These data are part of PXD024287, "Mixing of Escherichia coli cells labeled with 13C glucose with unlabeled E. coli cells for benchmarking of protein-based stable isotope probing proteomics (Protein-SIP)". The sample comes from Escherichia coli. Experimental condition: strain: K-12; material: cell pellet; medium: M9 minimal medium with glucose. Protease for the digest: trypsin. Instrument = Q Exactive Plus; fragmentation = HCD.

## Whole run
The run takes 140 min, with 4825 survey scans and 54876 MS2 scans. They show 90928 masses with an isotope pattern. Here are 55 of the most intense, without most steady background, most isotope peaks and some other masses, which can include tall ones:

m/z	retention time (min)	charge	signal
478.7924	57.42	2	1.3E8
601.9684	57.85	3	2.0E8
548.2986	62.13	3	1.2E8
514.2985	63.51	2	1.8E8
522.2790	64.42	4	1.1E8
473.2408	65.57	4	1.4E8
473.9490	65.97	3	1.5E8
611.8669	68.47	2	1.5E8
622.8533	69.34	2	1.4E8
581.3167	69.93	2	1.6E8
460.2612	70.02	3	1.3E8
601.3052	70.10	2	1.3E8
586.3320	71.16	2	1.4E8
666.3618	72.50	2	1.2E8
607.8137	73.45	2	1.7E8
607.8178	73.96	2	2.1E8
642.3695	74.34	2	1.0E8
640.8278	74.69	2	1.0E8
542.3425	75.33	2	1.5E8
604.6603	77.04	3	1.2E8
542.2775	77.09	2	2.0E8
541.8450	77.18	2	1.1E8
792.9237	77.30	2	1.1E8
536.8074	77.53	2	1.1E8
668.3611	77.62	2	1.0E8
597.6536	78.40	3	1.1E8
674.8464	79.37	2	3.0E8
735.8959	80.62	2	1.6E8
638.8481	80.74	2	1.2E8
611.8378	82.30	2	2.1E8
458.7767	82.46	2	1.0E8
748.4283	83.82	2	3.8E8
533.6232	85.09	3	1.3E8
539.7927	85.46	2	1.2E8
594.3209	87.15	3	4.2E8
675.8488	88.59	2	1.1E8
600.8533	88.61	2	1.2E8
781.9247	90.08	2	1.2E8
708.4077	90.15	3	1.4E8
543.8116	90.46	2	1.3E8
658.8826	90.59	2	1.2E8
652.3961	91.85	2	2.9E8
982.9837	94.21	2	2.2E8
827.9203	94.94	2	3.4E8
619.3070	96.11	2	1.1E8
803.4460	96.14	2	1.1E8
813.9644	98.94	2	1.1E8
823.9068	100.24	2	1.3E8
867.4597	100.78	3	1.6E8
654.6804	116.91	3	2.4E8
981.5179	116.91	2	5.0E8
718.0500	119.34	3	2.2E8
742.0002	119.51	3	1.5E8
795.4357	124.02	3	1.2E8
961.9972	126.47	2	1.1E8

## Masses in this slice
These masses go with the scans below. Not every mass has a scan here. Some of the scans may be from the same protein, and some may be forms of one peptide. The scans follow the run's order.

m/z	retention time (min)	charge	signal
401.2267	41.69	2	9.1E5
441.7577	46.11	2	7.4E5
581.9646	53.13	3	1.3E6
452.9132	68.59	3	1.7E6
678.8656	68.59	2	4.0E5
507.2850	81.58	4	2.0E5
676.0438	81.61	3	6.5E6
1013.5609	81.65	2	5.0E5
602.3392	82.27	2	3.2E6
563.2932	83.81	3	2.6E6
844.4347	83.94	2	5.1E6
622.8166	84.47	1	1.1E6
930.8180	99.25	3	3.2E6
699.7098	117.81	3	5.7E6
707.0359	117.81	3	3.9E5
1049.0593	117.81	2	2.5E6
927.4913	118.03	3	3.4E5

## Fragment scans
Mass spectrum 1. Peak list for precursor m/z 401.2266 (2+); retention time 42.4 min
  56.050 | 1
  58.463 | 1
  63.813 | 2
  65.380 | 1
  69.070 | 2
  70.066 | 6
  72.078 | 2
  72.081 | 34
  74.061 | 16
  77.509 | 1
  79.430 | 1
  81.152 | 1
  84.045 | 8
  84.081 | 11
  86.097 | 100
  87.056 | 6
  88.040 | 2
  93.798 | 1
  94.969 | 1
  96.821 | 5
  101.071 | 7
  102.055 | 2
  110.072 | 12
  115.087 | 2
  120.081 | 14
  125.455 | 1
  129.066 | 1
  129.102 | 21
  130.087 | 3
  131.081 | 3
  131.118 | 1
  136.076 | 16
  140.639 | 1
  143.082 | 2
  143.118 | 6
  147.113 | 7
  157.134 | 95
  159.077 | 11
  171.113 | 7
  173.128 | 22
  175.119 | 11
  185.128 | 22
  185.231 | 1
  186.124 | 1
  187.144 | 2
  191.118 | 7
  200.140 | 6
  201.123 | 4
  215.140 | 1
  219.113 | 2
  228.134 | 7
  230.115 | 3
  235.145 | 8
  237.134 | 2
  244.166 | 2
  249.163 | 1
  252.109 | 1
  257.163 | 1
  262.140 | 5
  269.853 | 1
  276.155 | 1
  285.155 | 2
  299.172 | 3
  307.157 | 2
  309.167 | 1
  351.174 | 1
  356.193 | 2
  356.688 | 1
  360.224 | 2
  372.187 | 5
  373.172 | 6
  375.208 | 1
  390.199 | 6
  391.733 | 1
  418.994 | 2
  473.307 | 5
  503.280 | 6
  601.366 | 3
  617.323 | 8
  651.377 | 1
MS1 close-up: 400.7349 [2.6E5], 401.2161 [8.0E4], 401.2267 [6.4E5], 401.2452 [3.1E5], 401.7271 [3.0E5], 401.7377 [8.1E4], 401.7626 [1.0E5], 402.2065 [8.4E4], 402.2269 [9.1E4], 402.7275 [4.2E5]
Labelled peaks: 84.045 [Q-17 immonium], 84.081 [K-17 immonium], 86.097 [L/I immonium], 87.056 [N immonium], 88.040 [D immonium], 101.071 [Q immonium], 129.102 [y1-18], 130.087 [y1-17], 147.113 [y1], 157.134 [a2], 185.128 [b2], 200.140 [int(LN-28)], 228.134 [int(LN)], 262.140 [y2], 299.172 [b3], 309.167 [y5^2], 356.193 [int(NLQ)], 372.187 [y3-18], 373.172 [y3-17], 390.199 [y3], 503.280 [y4], 617.323 [y5]
Peptide: ALNLQDK
Estimated probability: 0.99
Alternatives: none

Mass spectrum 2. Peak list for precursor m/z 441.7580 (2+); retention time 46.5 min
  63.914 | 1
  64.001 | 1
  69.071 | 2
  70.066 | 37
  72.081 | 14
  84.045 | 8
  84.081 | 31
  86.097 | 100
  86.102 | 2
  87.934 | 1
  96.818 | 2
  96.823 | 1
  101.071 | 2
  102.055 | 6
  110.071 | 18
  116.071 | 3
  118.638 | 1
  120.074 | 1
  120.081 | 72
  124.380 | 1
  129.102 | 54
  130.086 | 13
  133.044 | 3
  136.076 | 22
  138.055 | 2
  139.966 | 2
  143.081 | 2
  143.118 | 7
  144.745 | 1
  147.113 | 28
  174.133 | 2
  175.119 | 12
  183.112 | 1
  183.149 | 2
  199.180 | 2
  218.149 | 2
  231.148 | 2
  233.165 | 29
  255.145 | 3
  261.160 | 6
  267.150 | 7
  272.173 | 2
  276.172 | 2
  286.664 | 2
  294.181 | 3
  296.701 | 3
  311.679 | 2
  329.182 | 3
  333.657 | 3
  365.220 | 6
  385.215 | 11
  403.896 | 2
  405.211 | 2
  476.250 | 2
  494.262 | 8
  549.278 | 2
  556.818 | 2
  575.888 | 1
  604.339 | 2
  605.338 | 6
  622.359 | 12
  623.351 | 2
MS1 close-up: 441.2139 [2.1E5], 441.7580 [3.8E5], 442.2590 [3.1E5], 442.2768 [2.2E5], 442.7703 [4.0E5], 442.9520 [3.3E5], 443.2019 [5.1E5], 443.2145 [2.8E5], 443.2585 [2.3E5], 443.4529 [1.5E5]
Labelled peaks: 84.045 [E-18 immonium], 84.081 [K-17 immonium], 86.097 [L/I immonium], 102.055 [E immonium], 120.081 [F immonium], 129.102 [y1-18], 130.086 [y1-17], 147.113 [y1], 218.149 [y2], 233.165 [a2], 261.160 [b2], 276.172 [int(FK)], 311.679 [y5^2], 365.220 [y3], 385.215 [y6^2], 405.211 [int(FKE)], 476.250 [y4-18], 494.262 [y4], 604.339 [y5-18], 605.338 [y5-17], 622.359 [y5]
Peptide: LFKEFAK
Estimated probability: 0.99
Alternatives: none

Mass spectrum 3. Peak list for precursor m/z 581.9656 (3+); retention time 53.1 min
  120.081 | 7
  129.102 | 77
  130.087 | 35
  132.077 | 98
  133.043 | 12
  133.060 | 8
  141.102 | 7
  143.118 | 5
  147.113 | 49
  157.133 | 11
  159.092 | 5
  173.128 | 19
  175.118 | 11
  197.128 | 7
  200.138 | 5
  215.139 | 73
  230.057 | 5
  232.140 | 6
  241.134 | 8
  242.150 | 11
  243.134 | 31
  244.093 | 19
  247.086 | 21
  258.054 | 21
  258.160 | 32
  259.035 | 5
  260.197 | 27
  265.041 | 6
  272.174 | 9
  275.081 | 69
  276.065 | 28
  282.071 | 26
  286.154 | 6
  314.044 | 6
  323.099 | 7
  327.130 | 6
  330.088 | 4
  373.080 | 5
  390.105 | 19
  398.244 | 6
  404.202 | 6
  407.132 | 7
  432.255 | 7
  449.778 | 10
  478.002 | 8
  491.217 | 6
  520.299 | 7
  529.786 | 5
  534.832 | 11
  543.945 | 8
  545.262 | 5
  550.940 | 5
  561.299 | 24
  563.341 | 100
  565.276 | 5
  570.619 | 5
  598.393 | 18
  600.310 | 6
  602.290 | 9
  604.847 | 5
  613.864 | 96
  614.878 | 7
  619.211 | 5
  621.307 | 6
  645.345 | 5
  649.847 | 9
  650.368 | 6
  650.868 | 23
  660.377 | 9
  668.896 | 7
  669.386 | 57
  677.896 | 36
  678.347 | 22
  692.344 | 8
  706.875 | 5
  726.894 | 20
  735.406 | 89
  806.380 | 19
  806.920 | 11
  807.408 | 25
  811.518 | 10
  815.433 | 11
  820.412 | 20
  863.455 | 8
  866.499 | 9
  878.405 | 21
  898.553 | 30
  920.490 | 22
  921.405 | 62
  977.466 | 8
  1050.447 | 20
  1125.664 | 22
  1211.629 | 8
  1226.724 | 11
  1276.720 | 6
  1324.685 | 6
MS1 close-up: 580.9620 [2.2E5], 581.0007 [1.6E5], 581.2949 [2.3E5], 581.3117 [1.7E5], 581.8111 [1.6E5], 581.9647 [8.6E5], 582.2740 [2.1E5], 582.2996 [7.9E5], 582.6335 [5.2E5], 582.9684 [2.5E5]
Labelled peaks: 129.102 [y1-18], 130.087 [y1-17], 133.043 [C(cam) immonium], 147.113 [y1], 242.150 [int(LQ)], 244.093 [int(DQ)], 247.086 [a2], 258.054 [b2-17], 260.197 [y2], 275.081 [b2], 276.065 [int(C[Carbamidomethyl]D)], 373.080 [b3-17], 390.105 [b3], 449.778 [y8^2], 534.832 [y10^2], 563.341 [y11^2], 598.393 [y5], 613.864 [y12^2], 619.211 [b5], 668.896 [y13-18^2], 669.386 [y13-17^2], 677.896 [y13^2], 726.894 [y14-17^2], 735.406 [y14^2], 806.920 [y15-17^2], 811.518 [y7], 815.433 [y15^2], 898.553 [y8], 1125.664 [y11], 1226.724 [y12]
Peptide: NC[Carbamidomethyl]DQTGGLSGRPLQLK
Estimated probability: 0.99
Alternatives: none

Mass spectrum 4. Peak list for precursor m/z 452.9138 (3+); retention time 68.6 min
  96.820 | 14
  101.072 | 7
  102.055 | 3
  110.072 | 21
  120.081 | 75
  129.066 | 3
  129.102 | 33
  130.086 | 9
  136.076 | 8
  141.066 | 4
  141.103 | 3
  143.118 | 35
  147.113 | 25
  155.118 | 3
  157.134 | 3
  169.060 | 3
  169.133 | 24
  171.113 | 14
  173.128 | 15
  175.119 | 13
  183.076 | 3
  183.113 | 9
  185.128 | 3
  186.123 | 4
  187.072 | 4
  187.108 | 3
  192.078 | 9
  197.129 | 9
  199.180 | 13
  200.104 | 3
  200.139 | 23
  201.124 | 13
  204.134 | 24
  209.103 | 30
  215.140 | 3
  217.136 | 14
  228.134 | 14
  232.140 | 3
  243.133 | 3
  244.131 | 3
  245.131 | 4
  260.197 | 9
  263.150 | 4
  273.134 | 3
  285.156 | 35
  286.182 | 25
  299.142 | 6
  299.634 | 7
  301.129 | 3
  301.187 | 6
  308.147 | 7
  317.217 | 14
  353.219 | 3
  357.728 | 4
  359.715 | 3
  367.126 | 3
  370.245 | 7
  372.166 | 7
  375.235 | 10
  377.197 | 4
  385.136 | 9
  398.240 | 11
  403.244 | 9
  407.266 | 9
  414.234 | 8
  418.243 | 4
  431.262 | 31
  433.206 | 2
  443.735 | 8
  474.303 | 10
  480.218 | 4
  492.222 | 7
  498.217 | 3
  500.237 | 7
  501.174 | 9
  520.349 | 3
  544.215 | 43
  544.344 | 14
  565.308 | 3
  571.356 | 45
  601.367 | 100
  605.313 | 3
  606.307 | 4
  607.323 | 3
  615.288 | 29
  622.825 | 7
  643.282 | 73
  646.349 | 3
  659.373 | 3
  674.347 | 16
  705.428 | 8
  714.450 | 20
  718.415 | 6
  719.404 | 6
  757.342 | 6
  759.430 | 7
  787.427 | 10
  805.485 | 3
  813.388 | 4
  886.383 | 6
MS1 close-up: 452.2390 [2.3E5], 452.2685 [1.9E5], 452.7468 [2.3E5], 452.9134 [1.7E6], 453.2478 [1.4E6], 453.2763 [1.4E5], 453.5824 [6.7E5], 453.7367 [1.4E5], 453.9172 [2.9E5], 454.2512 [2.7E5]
Labelled peaks: 110.072 [H immonium], 129.102 [y1-18], 130.086 [y1-17], 136.076 [Y immonium], 147.113 [y1], 186.123 [y2-18], 187.108 [y2-17], 204.134 [y2], 209.103 [b2], 285.156 [int(GIN)], 301.187 [y6^2], 317.217 [y3], 357.728 [y7^2], 372.166 [b3], 398.240 [int(LGIN)], 407.266 [y8^2], 414.234 [y4-17], 431.262 [y4], 544.215 [b5], 544.344 [y5], 601.367 [y6], 615.288 [a6], 643.282 [b6], 714.450 [y7], 813.388 [b8]
Peptide: AHYDGVLGINIGK
Estimated probability: 0.99
Alternatives: none

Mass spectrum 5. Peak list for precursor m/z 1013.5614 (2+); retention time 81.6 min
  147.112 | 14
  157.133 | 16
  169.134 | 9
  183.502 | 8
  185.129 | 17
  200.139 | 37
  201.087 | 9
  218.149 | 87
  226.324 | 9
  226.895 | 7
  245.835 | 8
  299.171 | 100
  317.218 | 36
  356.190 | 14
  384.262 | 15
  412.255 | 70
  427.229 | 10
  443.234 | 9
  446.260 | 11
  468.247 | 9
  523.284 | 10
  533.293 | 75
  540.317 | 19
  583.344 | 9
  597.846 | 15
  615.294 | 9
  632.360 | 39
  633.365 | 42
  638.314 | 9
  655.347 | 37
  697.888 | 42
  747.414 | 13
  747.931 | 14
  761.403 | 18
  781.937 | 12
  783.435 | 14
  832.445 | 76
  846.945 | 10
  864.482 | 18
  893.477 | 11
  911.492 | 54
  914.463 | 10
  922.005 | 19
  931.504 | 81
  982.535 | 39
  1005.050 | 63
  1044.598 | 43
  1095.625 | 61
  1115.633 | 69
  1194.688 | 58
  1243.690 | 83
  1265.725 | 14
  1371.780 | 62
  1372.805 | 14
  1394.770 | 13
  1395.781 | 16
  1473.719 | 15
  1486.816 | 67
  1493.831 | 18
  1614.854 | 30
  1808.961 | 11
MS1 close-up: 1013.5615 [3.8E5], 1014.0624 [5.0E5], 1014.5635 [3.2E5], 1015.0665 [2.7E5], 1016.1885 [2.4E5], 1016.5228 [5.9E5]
Compared with scan 1, the neutral mass is about 1224.67 Da heavier. Shared peaks include scan 1's b2, b3 and y1. Shifted by that mass: that scan's y2 to 1486.816 (y14 here), y3 to 1614.854 (y15 here).
Labelled peaks: 147.112 [y1], 157.133 [a2], 185.129 [b2], 200.139 [y2-18], 201.087 [int(AE)], 218.149 [y2], 299.171 [b3], 317.218 [y3], 384.262 [a4], 412.255 [b4], 446.260 [y4], 523.284 [b5-17], 533.293 [y5], 540.317 [b5], 597.846 [b11^2], 632.360 [y6], 633.365 [b12^2], 638.314 [b6-17], 655.347 [b6], 697.888 [b13^2], 747.414 [b14^2], 761.403 [y7], 781.937 [b15-18^2], 783.435 [b7], 832.445 [y8], 846.945 [b16-17^2], 864.482 [y16^2], 893.477 [b8-18], 911.492 [b8], 931.504 [y9], 982.535 [b9], 1005.050 [precursor-17^2], 1044.598 [y10], 1095.625 [b10], 1115.633 [y11], 1194.688 [b11], 1243.690 [y12], 1265.725 [b12], 1371.780 [y13], 1394.770 [b13], 1395.781 [b13+i], 1486.816 [y14], 1493.831 [b14], 1614.854 [y15], 1808.961 [b17]
Peptide: ALNLQDKQAIVAEVSEVAK
Estimated probability: 0.99
Alternatives: none

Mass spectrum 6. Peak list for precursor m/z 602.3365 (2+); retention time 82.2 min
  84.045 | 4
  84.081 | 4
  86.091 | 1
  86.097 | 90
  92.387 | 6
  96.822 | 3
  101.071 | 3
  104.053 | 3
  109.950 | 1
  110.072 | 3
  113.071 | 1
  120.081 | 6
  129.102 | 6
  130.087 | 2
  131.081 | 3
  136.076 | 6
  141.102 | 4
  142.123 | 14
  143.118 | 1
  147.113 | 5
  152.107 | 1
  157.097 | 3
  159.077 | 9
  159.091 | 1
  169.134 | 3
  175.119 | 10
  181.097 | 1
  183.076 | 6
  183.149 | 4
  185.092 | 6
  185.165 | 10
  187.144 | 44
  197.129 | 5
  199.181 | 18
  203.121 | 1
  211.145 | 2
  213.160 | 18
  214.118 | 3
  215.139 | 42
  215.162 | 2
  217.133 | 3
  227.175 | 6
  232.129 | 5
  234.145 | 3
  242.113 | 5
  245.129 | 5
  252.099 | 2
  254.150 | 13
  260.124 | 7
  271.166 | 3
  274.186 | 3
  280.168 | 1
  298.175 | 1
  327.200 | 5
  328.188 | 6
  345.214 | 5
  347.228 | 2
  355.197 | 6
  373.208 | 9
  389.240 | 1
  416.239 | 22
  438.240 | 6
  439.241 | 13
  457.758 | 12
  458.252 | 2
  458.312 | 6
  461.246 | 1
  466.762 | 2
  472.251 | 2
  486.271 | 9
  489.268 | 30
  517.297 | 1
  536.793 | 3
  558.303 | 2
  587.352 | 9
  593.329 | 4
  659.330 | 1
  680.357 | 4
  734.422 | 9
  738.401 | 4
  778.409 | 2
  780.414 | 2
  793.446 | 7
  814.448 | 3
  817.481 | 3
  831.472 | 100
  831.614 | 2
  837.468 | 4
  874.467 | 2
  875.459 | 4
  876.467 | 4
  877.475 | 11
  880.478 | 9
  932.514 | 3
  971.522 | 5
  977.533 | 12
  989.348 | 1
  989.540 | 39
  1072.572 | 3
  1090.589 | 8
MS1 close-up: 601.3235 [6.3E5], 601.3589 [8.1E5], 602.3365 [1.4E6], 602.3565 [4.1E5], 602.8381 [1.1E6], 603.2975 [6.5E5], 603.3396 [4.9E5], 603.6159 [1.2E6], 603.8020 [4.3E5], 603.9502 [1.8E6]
Labelled peaks: 84.045 [E-18 immonium], 86.097 [L/I immonium], 120.081 [F immonium], 131.081 [int(TG-28)], 159.077 [int(TG)], 175.119 [y1], 185.165 [int(LV-28)], 187.144 [a2], 197.129 [b2-18], 213.160 [int(LV)], 215.139 [b2], 217.133 [int(PF-28)], 242.113 [int(TGT-18)], 245.129 [int(PF)], 254.150 [b3-18], 260.124 [int(TGT)], 274.186 [y2], 345.214 [a4], 355.197 [b4-18], 373.208 [b4], 416.239 [y7^2], 457.758 [y8-18^2], 458.252 [y8-17^2], 458.312 [y4], 466.762 [y8^2], 486.271 [y9-18^2], 536.793 [y10-18^2], 587.352 [y5], 593.329 [precursor-18^2], 734.422 [y6], 814.448 [y7-17], 831.472 [y7], 932.514 [y8], 971.522 [y9-18], 989.540 [y9], 1072.572 [y10-18], 1090.589 [y10]
Peptide: ITGTPFEALVR
Estimated probability: 0.90
Alternatives: none
Apparently also in the isolation window: LLPSLYQLEK, charge 2, m/z 602.35; its peaks: 147.113 [y1], 227.175 [b2], 389.240 [y3], 517.297 [y4], 680.357 [y5], 793.446 [y6], 880.478 [y7], 977.533 [y8]

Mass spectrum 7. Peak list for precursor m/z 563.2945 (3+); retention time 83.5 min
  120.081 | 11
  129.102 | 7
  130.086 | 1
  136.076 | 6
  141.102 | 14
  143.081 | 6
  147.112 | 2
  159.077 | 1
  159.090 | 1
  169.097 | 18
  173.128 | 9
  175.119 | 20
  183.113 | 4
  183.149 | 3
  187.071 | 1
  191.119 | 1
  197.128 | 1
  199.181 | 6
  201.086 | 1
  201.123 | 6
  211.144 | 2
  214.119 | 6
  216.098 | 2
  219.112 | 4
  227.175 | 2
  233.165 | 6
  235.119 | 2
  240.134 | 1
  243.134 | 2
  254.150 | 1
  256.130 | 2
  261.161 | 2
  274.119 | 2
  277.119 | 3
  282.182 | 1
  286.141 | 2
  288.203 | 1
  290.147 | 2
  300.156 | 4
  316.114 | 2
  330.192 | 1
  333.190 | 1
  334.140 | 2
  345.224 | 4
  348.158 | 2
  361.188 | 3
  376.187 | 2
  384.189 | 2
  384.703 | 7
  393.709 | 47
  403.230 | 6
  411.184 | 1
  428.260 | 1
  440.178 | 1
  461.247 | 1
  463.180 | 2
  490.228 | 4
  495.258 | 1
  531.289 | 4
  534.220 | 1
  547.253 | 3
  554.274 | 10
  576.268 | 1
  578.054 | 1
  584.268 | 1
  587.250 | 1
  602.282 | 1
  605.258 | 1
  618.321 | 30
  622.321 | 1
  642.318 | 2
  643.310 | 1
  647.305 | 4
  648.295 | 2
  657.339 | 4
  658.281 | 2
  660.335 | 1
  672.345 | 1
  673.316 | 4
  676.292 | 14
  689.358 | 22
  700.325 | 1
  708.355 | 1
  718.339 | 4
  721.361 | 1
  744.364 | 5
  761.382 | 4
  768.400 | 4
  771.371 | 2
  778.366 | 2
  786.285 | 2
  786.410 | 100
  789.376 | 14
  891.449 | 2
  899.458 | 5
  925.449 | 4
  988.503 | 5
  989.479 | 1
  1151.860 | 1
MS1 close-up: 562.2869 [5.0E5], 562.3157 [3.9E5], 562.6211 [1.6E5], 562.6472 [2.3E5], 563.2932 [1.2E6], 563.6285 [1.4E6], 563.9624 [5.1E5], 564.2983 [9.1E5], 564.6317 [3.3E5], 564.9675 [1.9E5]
Labelled peaks: 120.081 [F immonium], 141.102 [int(PA-28)], 143.081 [b2], 159.077 [int(AS)], 169.097 [int(PA)], 175.119 [y1], 183.149 [int(IP-28)], 187.071 [int(EG)], 191.119 [int(AF-28)], 199.181 [int(LI-28)], 211.144 [int(IP)], 214.119 [b3], 216.098 [int(SQ)], 219.112 [int(AF)], 227.175 [int(LI)], 243.134 [int(EL)], 256.130 [int(PAS)], 277.119 [int(FE)], 282.182 [int(IPA)], 290.147 [y2], 300.156 [int(GEL)], 316.114 [int(EGE)], 333.190 [a4], 334.140 [int(FEG)], 348.158 [int(AFE)], 361.188 [b4], 384.189 [int(PASQ)], 384.703 [y7-18^2], 393.709 [y7^2], 403.230 [y3], 463.180 [int(FEGE)], 490.228 [b5], 531.289 [y4], 547.253 [b6], 618.321 [y5], 648.295 [a7], 658.281 [b7-18], 676.292 [b7], 689.358 [y6], 761.382 [a8], 768.400 [y7-18], 771.371 [b8-18], 786.410 [y7], 789.376 [b8]
Peptide: AAAFEGELIPASQIDR
Estimated probability: 0.99
Alternatives: none

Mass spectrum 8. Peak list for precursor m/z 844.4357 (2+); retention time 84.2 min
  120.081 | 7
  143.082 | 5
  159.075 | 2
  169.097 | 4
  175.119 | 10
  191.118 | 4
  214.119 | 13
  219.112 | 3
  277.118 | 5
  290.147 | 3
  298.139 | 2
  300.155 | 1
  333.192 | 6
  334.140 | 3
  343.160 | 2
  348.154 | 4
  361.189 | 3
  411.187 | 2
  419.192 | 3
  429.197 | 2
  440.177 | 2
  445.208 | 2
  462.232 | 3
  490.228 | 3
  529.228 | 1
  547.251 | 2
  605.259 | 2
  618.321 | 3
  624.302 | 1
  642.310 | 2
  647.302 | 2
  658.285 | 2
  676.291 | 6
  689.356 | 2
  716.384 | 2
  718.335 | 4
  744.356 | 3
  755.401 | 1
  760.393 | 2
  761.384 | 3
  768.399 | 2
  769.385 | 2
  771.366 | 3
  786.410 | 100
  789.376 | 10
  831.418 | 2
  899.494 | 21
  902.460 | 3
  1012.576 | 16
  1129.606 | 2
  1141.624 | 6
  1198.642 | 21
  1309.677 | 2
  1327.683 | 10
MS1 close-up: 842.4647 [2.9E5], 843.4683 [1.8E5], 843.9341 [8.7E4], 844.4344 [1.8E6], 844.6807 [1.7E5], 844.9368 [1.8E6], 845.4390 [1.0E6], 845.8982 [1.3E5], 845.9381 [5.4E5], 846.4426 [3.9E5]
Same neutral mass as scan 7, in a different charge state. Recurring here: scan 7's b6, b7, b8, y1, y2, y5, y6 and y7.
Labelled peaks: 120.081 [F immonium], 143.082 [b2], 159.075 [int(AS)], 169.097 [int(PA)], 175.119 [y1], 191.118 [int(AF-28)], 214.119 [b3], 219.112 [int(AF)], 277.118 [int(FE)], 290.147 [y2], 300.155 [int(GEL)], 333.192 [a4], 334.140 [int(FEG)], 348.154 [int(AFE)], 361.189 [b4], 419.192 [int(AAFE)], 429.197 [int(EGEL)], 462.232 [a5], 490.228 [b5], 547.251 [b6], 618.321 [y5], 658.285 [b7-18], 676.291 [b7], 689.356 [y6], 761.384 [a8], 768.399 [y7-18], 769.385 [y7-17], 771.366 [b8-18], 786.410 [y7], 789.376 [b8], 899.494 [y8], 902.460 [b9], 1012.576 [y9], 1141.624 [y10], 1198.642 [y11], 1309.677 [y12-18], 1327.683 [y12]
Peptide: AAAFEGELIPASQIDR
Estimated probability: 0.99
Alternatives: none

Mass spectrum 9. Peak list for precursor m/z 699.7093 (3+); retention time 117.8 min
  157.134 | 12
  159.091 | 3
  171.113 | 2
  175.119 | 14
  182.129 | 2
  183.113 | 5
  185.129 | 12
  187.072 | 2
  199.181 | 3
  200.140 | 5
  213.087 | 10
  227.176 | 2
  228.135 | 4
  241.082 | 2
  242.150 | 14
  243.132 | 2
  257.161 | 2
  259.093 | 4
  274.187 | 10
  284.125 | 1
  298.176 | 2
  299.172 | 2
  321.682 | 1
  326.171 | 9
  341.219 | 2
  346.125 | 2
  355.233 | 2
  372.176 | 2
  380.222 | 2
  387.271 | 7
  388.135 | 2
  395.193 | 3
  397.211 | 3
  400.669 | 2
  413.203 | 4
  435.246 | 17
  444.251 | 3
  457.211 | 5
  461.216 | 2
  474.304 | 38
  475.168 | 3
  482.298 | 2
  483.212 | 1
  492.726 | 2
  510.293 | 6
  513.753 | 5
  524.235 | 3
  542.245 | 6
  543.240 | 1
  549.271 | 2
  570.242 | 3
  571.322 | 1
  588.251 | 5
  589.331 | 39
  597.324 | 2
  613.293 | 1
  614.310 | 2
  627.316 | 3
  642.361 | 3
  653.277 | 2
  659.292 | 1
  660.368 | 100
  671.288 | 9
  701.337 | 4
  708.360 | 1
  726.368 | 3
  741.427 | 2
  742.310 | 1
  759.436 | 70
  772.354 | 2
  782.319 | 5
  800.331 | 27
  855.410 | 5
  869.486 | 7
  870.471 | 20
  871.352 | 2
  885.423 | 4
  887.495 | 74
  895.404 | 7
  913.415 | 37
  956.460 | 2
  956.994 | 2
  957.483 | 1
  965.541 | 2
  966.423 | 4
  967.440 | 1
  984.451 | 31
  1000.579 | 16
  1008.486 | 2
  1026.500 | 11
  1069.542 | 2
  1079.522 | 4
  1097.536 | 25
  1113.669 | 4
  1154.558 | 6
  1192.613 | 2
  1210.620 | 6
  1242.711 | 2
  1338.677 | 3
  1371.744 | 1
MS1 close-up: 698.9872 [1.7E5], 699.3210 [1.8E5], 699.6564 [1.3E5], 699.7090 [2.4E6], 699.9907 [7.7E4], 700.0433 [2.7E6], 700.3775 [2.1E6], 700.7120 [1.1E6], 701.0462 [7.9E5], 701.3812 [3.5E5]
Labelled peaks: 157.134 [a2], 171.113 [int(VA)], 175.119 [y1], 185.129 [b2], 187.072 [int(AD)], 199.181 [int(LI-28)], 200.140 [int(QV-28)], 213.087 [int(PD)], 227.176 [int(LI)], 228.135 [int(QV)], 241.082 [int(EE-18)], 242.150 [int(IQ)], 243.132 [int(EL)], 257.161 [y2-17], 259.093 [int(EE)], 274.187 [y2], 284.125 [int(APD)], 299.172 [int(QVA)], 321.682 [y6-18^2], 326.171 [int(PDL)], 341.219 [int(IQV)], 346.125 [int(SEE)], 355.233 [int(LIQ)], 372.176 [int(EEL)], 380.222 [y7^2], 387.271 [y3], 388.135 [int(EEE)], 397.211 [b4], 413.203 [int(PDLS)], 435.246 [y8-18^2], 444.251 [y8^2], 474.304 [y4], 475.168 [int(SEEE)], 482.298 [a5], 510.293 [b5], 542.245 [int(PDLSE)], 571.322 [y5-18], 589.331 [y5], 597.324 [b6], 642.361 [y6-18], 660.368 [y6], 671.288 [int(PDLSEE)], 708.360 [b7-18], 726.368 [b7], 741.427 [y7-18], 759.436 [y7], 855.410 [b8], 869.486 [y8-18], 870.471 [y8-17], 887.495 [y8], 956.460 [a9], 956.994 [y17^2], 984.451 [b9], 1000.579 [y9], 1069.542 [a10], 1079.522 [b10-18], 1097.536 [b10], 1113.669 [y10], 1192.613 [b11-18], 1210.620 [b11], 1242.711 [y11], 1338.677 [b12], 1371.744 [y12]
Peptide: IAPDLSEEELIQVADSLVR
Estimated probability: 0.99
Alternatives: none

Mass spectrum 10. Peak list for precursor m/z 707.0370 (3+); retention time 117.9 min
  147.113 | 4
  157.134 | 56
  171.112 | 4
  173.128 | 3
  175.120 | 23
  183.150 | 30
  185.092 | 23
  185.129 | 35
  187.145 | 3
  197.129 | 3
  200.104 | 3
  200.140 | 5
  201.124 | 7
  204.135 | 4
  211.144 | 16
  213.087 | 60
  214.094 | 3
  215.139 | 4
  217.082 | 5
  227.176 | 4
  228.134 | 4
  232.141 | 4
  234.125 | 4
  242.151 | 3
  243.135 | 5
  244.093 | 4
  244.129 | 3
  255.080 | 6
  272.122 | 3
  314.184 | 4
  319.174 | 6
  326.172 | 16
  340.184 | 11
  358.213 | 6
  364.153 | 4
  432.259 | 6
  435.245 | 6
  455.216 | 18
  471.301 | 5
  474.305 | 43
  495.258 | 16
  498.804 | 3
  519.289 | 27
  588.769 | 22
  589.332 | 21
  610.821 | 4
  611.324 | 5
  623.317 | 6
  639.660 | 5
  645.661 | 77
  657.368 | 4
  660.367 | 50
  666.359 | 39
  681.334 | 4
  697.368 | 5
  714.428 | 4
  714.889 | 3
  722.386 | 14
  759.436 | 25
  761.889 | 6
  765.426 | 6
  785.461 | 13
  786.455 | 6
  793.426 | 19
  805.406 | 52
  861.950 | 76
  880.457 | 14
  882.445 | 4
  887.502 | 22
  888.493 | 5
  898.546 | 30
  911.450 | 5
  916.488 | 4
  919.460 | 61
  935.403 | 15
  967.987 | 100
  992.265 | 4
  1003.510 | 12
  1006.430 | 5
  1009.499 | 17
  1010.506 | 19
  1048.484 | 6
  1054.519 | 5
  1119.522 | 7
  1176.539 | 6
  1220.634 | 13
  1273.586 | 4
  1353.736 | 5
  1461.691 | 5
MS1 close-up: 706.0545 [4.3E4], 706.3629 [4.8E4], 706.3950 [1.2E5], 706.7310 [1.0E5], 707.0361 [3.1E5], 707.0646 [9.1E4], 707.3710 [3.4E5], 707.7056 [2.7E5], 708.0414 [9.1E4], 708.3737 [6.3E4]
Against scan 9, this peptide measures about 21.98 Da heavier. The peaks in common include that scan's b2, y1, y4, y5, y6, y7 and y8. Shifted by that mass, divided by the ion's charge: scan 9's b9 to 1006.430, b10 to 1119.522, y17^2 to 967.987.
Labelled peaks: 157.134 [a2], 171.112 [int(VA)], 173.128 [int(LS-28)], 175.120 [y1], 185.092 [int(PD-28)], 185.129 [b2], 200.140 [int(QV-28)], 201.124 [int(LS)], 213.087 [int(PD)], 215.139 [int(EL-28)], 217.082 [int(SE)], 227.176 [int(LI)], 228.134 [int(QV)], 242.151 [int(IQ)], 243.135 [int(EL)], 326.172 [int(PDL)], 435.245 [y8-18^2], 474.305 [y4], 589.332 [y5], 645.661 [y17^3], 660.367 [y6], 697.368 [y12^2], 759.436 [y7], 761.889 [y13^2], 805.406 [y14^2], 861.950 [y15^2], 887.502 [y8], 919.460 [y16^2], 967.987 [y17^2], 1003.510 [y18^2], 1006.430 [b9], 1119.522 [b10]
Peptide: IAPDLSEEELIQVADSLVR with a sodium ion in place of a proton (+21.982 Da) (unlocalised)
Estimated probability: 0.90
Alternatives: none

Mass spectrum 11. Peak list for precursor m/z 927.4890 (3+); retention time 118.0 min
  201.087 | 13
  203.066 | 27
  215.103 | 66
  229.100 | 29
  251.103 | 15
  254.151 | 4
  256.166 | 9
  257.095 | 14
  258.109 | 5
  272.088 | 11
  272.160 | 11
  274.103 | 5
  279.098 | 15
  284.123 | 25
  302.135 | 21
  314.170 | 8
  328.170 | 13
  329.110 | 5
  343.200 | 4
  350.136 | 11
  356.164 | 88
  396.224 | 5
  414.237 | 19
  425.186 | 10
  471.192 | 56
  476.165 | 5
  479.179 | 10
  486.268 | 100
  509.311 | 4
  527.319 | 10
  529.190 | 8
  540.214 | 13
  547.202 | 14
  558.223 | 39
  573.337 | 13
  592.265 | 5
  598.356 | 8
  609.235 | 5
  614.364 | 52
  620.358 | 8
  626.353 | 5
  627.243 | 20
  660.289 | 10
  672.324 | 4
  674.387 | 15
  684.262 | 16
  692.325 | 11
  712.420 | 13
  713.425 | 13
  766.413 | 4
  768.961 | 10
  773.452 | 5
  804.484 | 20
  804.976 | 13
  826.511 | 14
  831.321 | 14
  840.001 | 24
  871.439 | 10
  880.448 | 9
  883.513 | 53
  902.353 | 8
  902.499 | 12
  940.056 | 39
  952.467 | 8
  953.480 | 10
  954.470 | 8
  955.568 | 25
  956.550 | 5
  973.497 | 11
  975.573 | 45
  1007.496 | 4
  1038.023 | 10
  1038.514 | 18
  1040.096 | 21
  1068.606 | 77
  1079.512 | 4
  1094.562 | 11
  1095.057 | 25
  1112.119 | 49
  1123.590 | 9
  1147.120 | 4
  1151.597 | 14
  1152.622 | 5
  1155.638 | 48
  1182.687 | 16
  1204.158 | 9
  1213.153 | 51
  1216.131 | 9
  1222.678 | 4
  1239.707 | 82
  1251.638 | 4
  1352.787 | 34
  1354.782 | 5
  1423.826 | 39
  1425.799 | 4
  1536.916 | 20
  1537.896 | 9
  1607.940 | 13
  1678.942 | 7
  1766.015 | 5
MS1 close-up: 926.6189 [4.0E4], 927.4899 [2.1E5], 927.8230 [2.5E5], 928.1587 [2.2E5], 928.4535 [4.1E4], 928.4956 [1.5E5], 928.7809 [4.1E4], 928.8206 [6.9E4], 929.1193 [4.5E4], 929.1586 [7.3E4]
Labelled peaks: 201.087 [int(EA)], 203.066 [int(DS)], 215.103 [int(VD)], 229.100 [a2], 254.151 [int(ALS-18)], 256.166 [int(AAL)], 257.095 [b2], 258.109 [int(GEA)], 272.160 [int(ALS)], 274.103 [int(SGE)], 284.123 [int(VDS-18)], 302.135 [int(VDS)], 314.170 [int(EAL)], 328.170 [a3], 343.200 [int(ALSA)], 356.164 [b3], 471.192 [b4], 486.268 [y4], 540.214 [b5-18], 558.223 [b5], 614.364 [y5], 620.358 [y11^2], 627.243 [b6-18], 684.262 [b7-18], 712.420 [y13^2], 713.425 [y6], 768.961 [y14^2], 804.484 [y15^2], 826.511 [y7], 831.321 [b8], 840.001 [y16^2], 883.513 [y17^2], 902.353 [b9], 940.056 [y18^2], 975.573 [y19^2], 1040.096 [y20^2], 1068.606 [y21^2], 1112.119 [y22^2], 1147.120 [y23-17^2], 1155.638 [y23^2], 1182.687 [y10], 1213.153 [y24^2], 1222.678 [y11-17], 1239.707 [y11], 1352.787 [y12], 1423.826 [y13], 1536.916 [y14], 1607.940 [y15], 1766.015 [y17]
Peptide: C[Pyro-carbamidomethyl]IVDSSGEALSAALAIGNIELVKPNQK
Estimated probability: 0.75
Alternatives: none

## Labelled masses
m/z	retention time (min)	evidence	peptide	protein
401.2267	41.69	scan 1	ALNLQDK	rplJ
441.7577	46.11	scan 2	LFKEFAK	rplJ
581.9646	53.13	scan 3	NC[Carbamidomethyl]DQTGGLSGRPLQLK	pyrD
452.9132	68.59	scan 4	AHYDGVLGINIGK	pyrD
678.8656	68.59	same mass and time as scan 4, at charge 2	AHYDGVLGINIGK	pyrD
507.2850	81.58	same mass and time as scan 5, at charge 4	ALNLQDKQAIVAEVSEVAK	rplJ
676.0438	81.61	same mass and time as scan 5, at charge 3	ALNLQDKQAIVAEVSEVAK	rplJ
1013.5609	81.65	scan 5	ALNLQDKQAIVAEVSEVAK	rplJ
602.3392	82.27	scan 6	ITGTPFEALVR	pyrD
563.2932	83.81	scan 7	AAAFEGELIPASQIDR	rplJ
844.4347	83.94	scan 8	AAAFEGELIPASQIDR	rplJ
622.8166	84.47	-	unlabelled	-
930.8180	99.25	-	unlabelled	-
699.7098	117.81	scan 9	IAPDLSEEELIQVADSLVR	pyrD
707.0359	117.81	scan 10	IAPDLSEEELIQVADSLVR + a sodium ion in place of a proton (+21.982 Da) (site open)	pyrD
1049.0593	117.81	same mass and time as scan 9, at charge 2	IAPDLSEEELIQVADSLVR	pyrD
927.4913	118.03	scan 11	C[Pyro-carbamidomethyl]IVDSSGEALSAALAIGNIELVKPNQK (uncertain)	pfkB, if the peptide is right

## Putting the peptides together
- Scans 1, 2, 5, 7 and 8: 4 peptides of Large ribosomal subunit protein uL10 (rplJ, P0A7J5). These scans cover residues 2-20, 95-101 and 110-125 of its 165 residues.
- Scans 3, 4, 6, 9 and 10: 4 peptides of Dihydroorotate dehydrogenase (quinone) (pyrD, P0A7E2). These scans cover residues 29-39, 130-142, 218-236 and 259-274 of its 336 residues.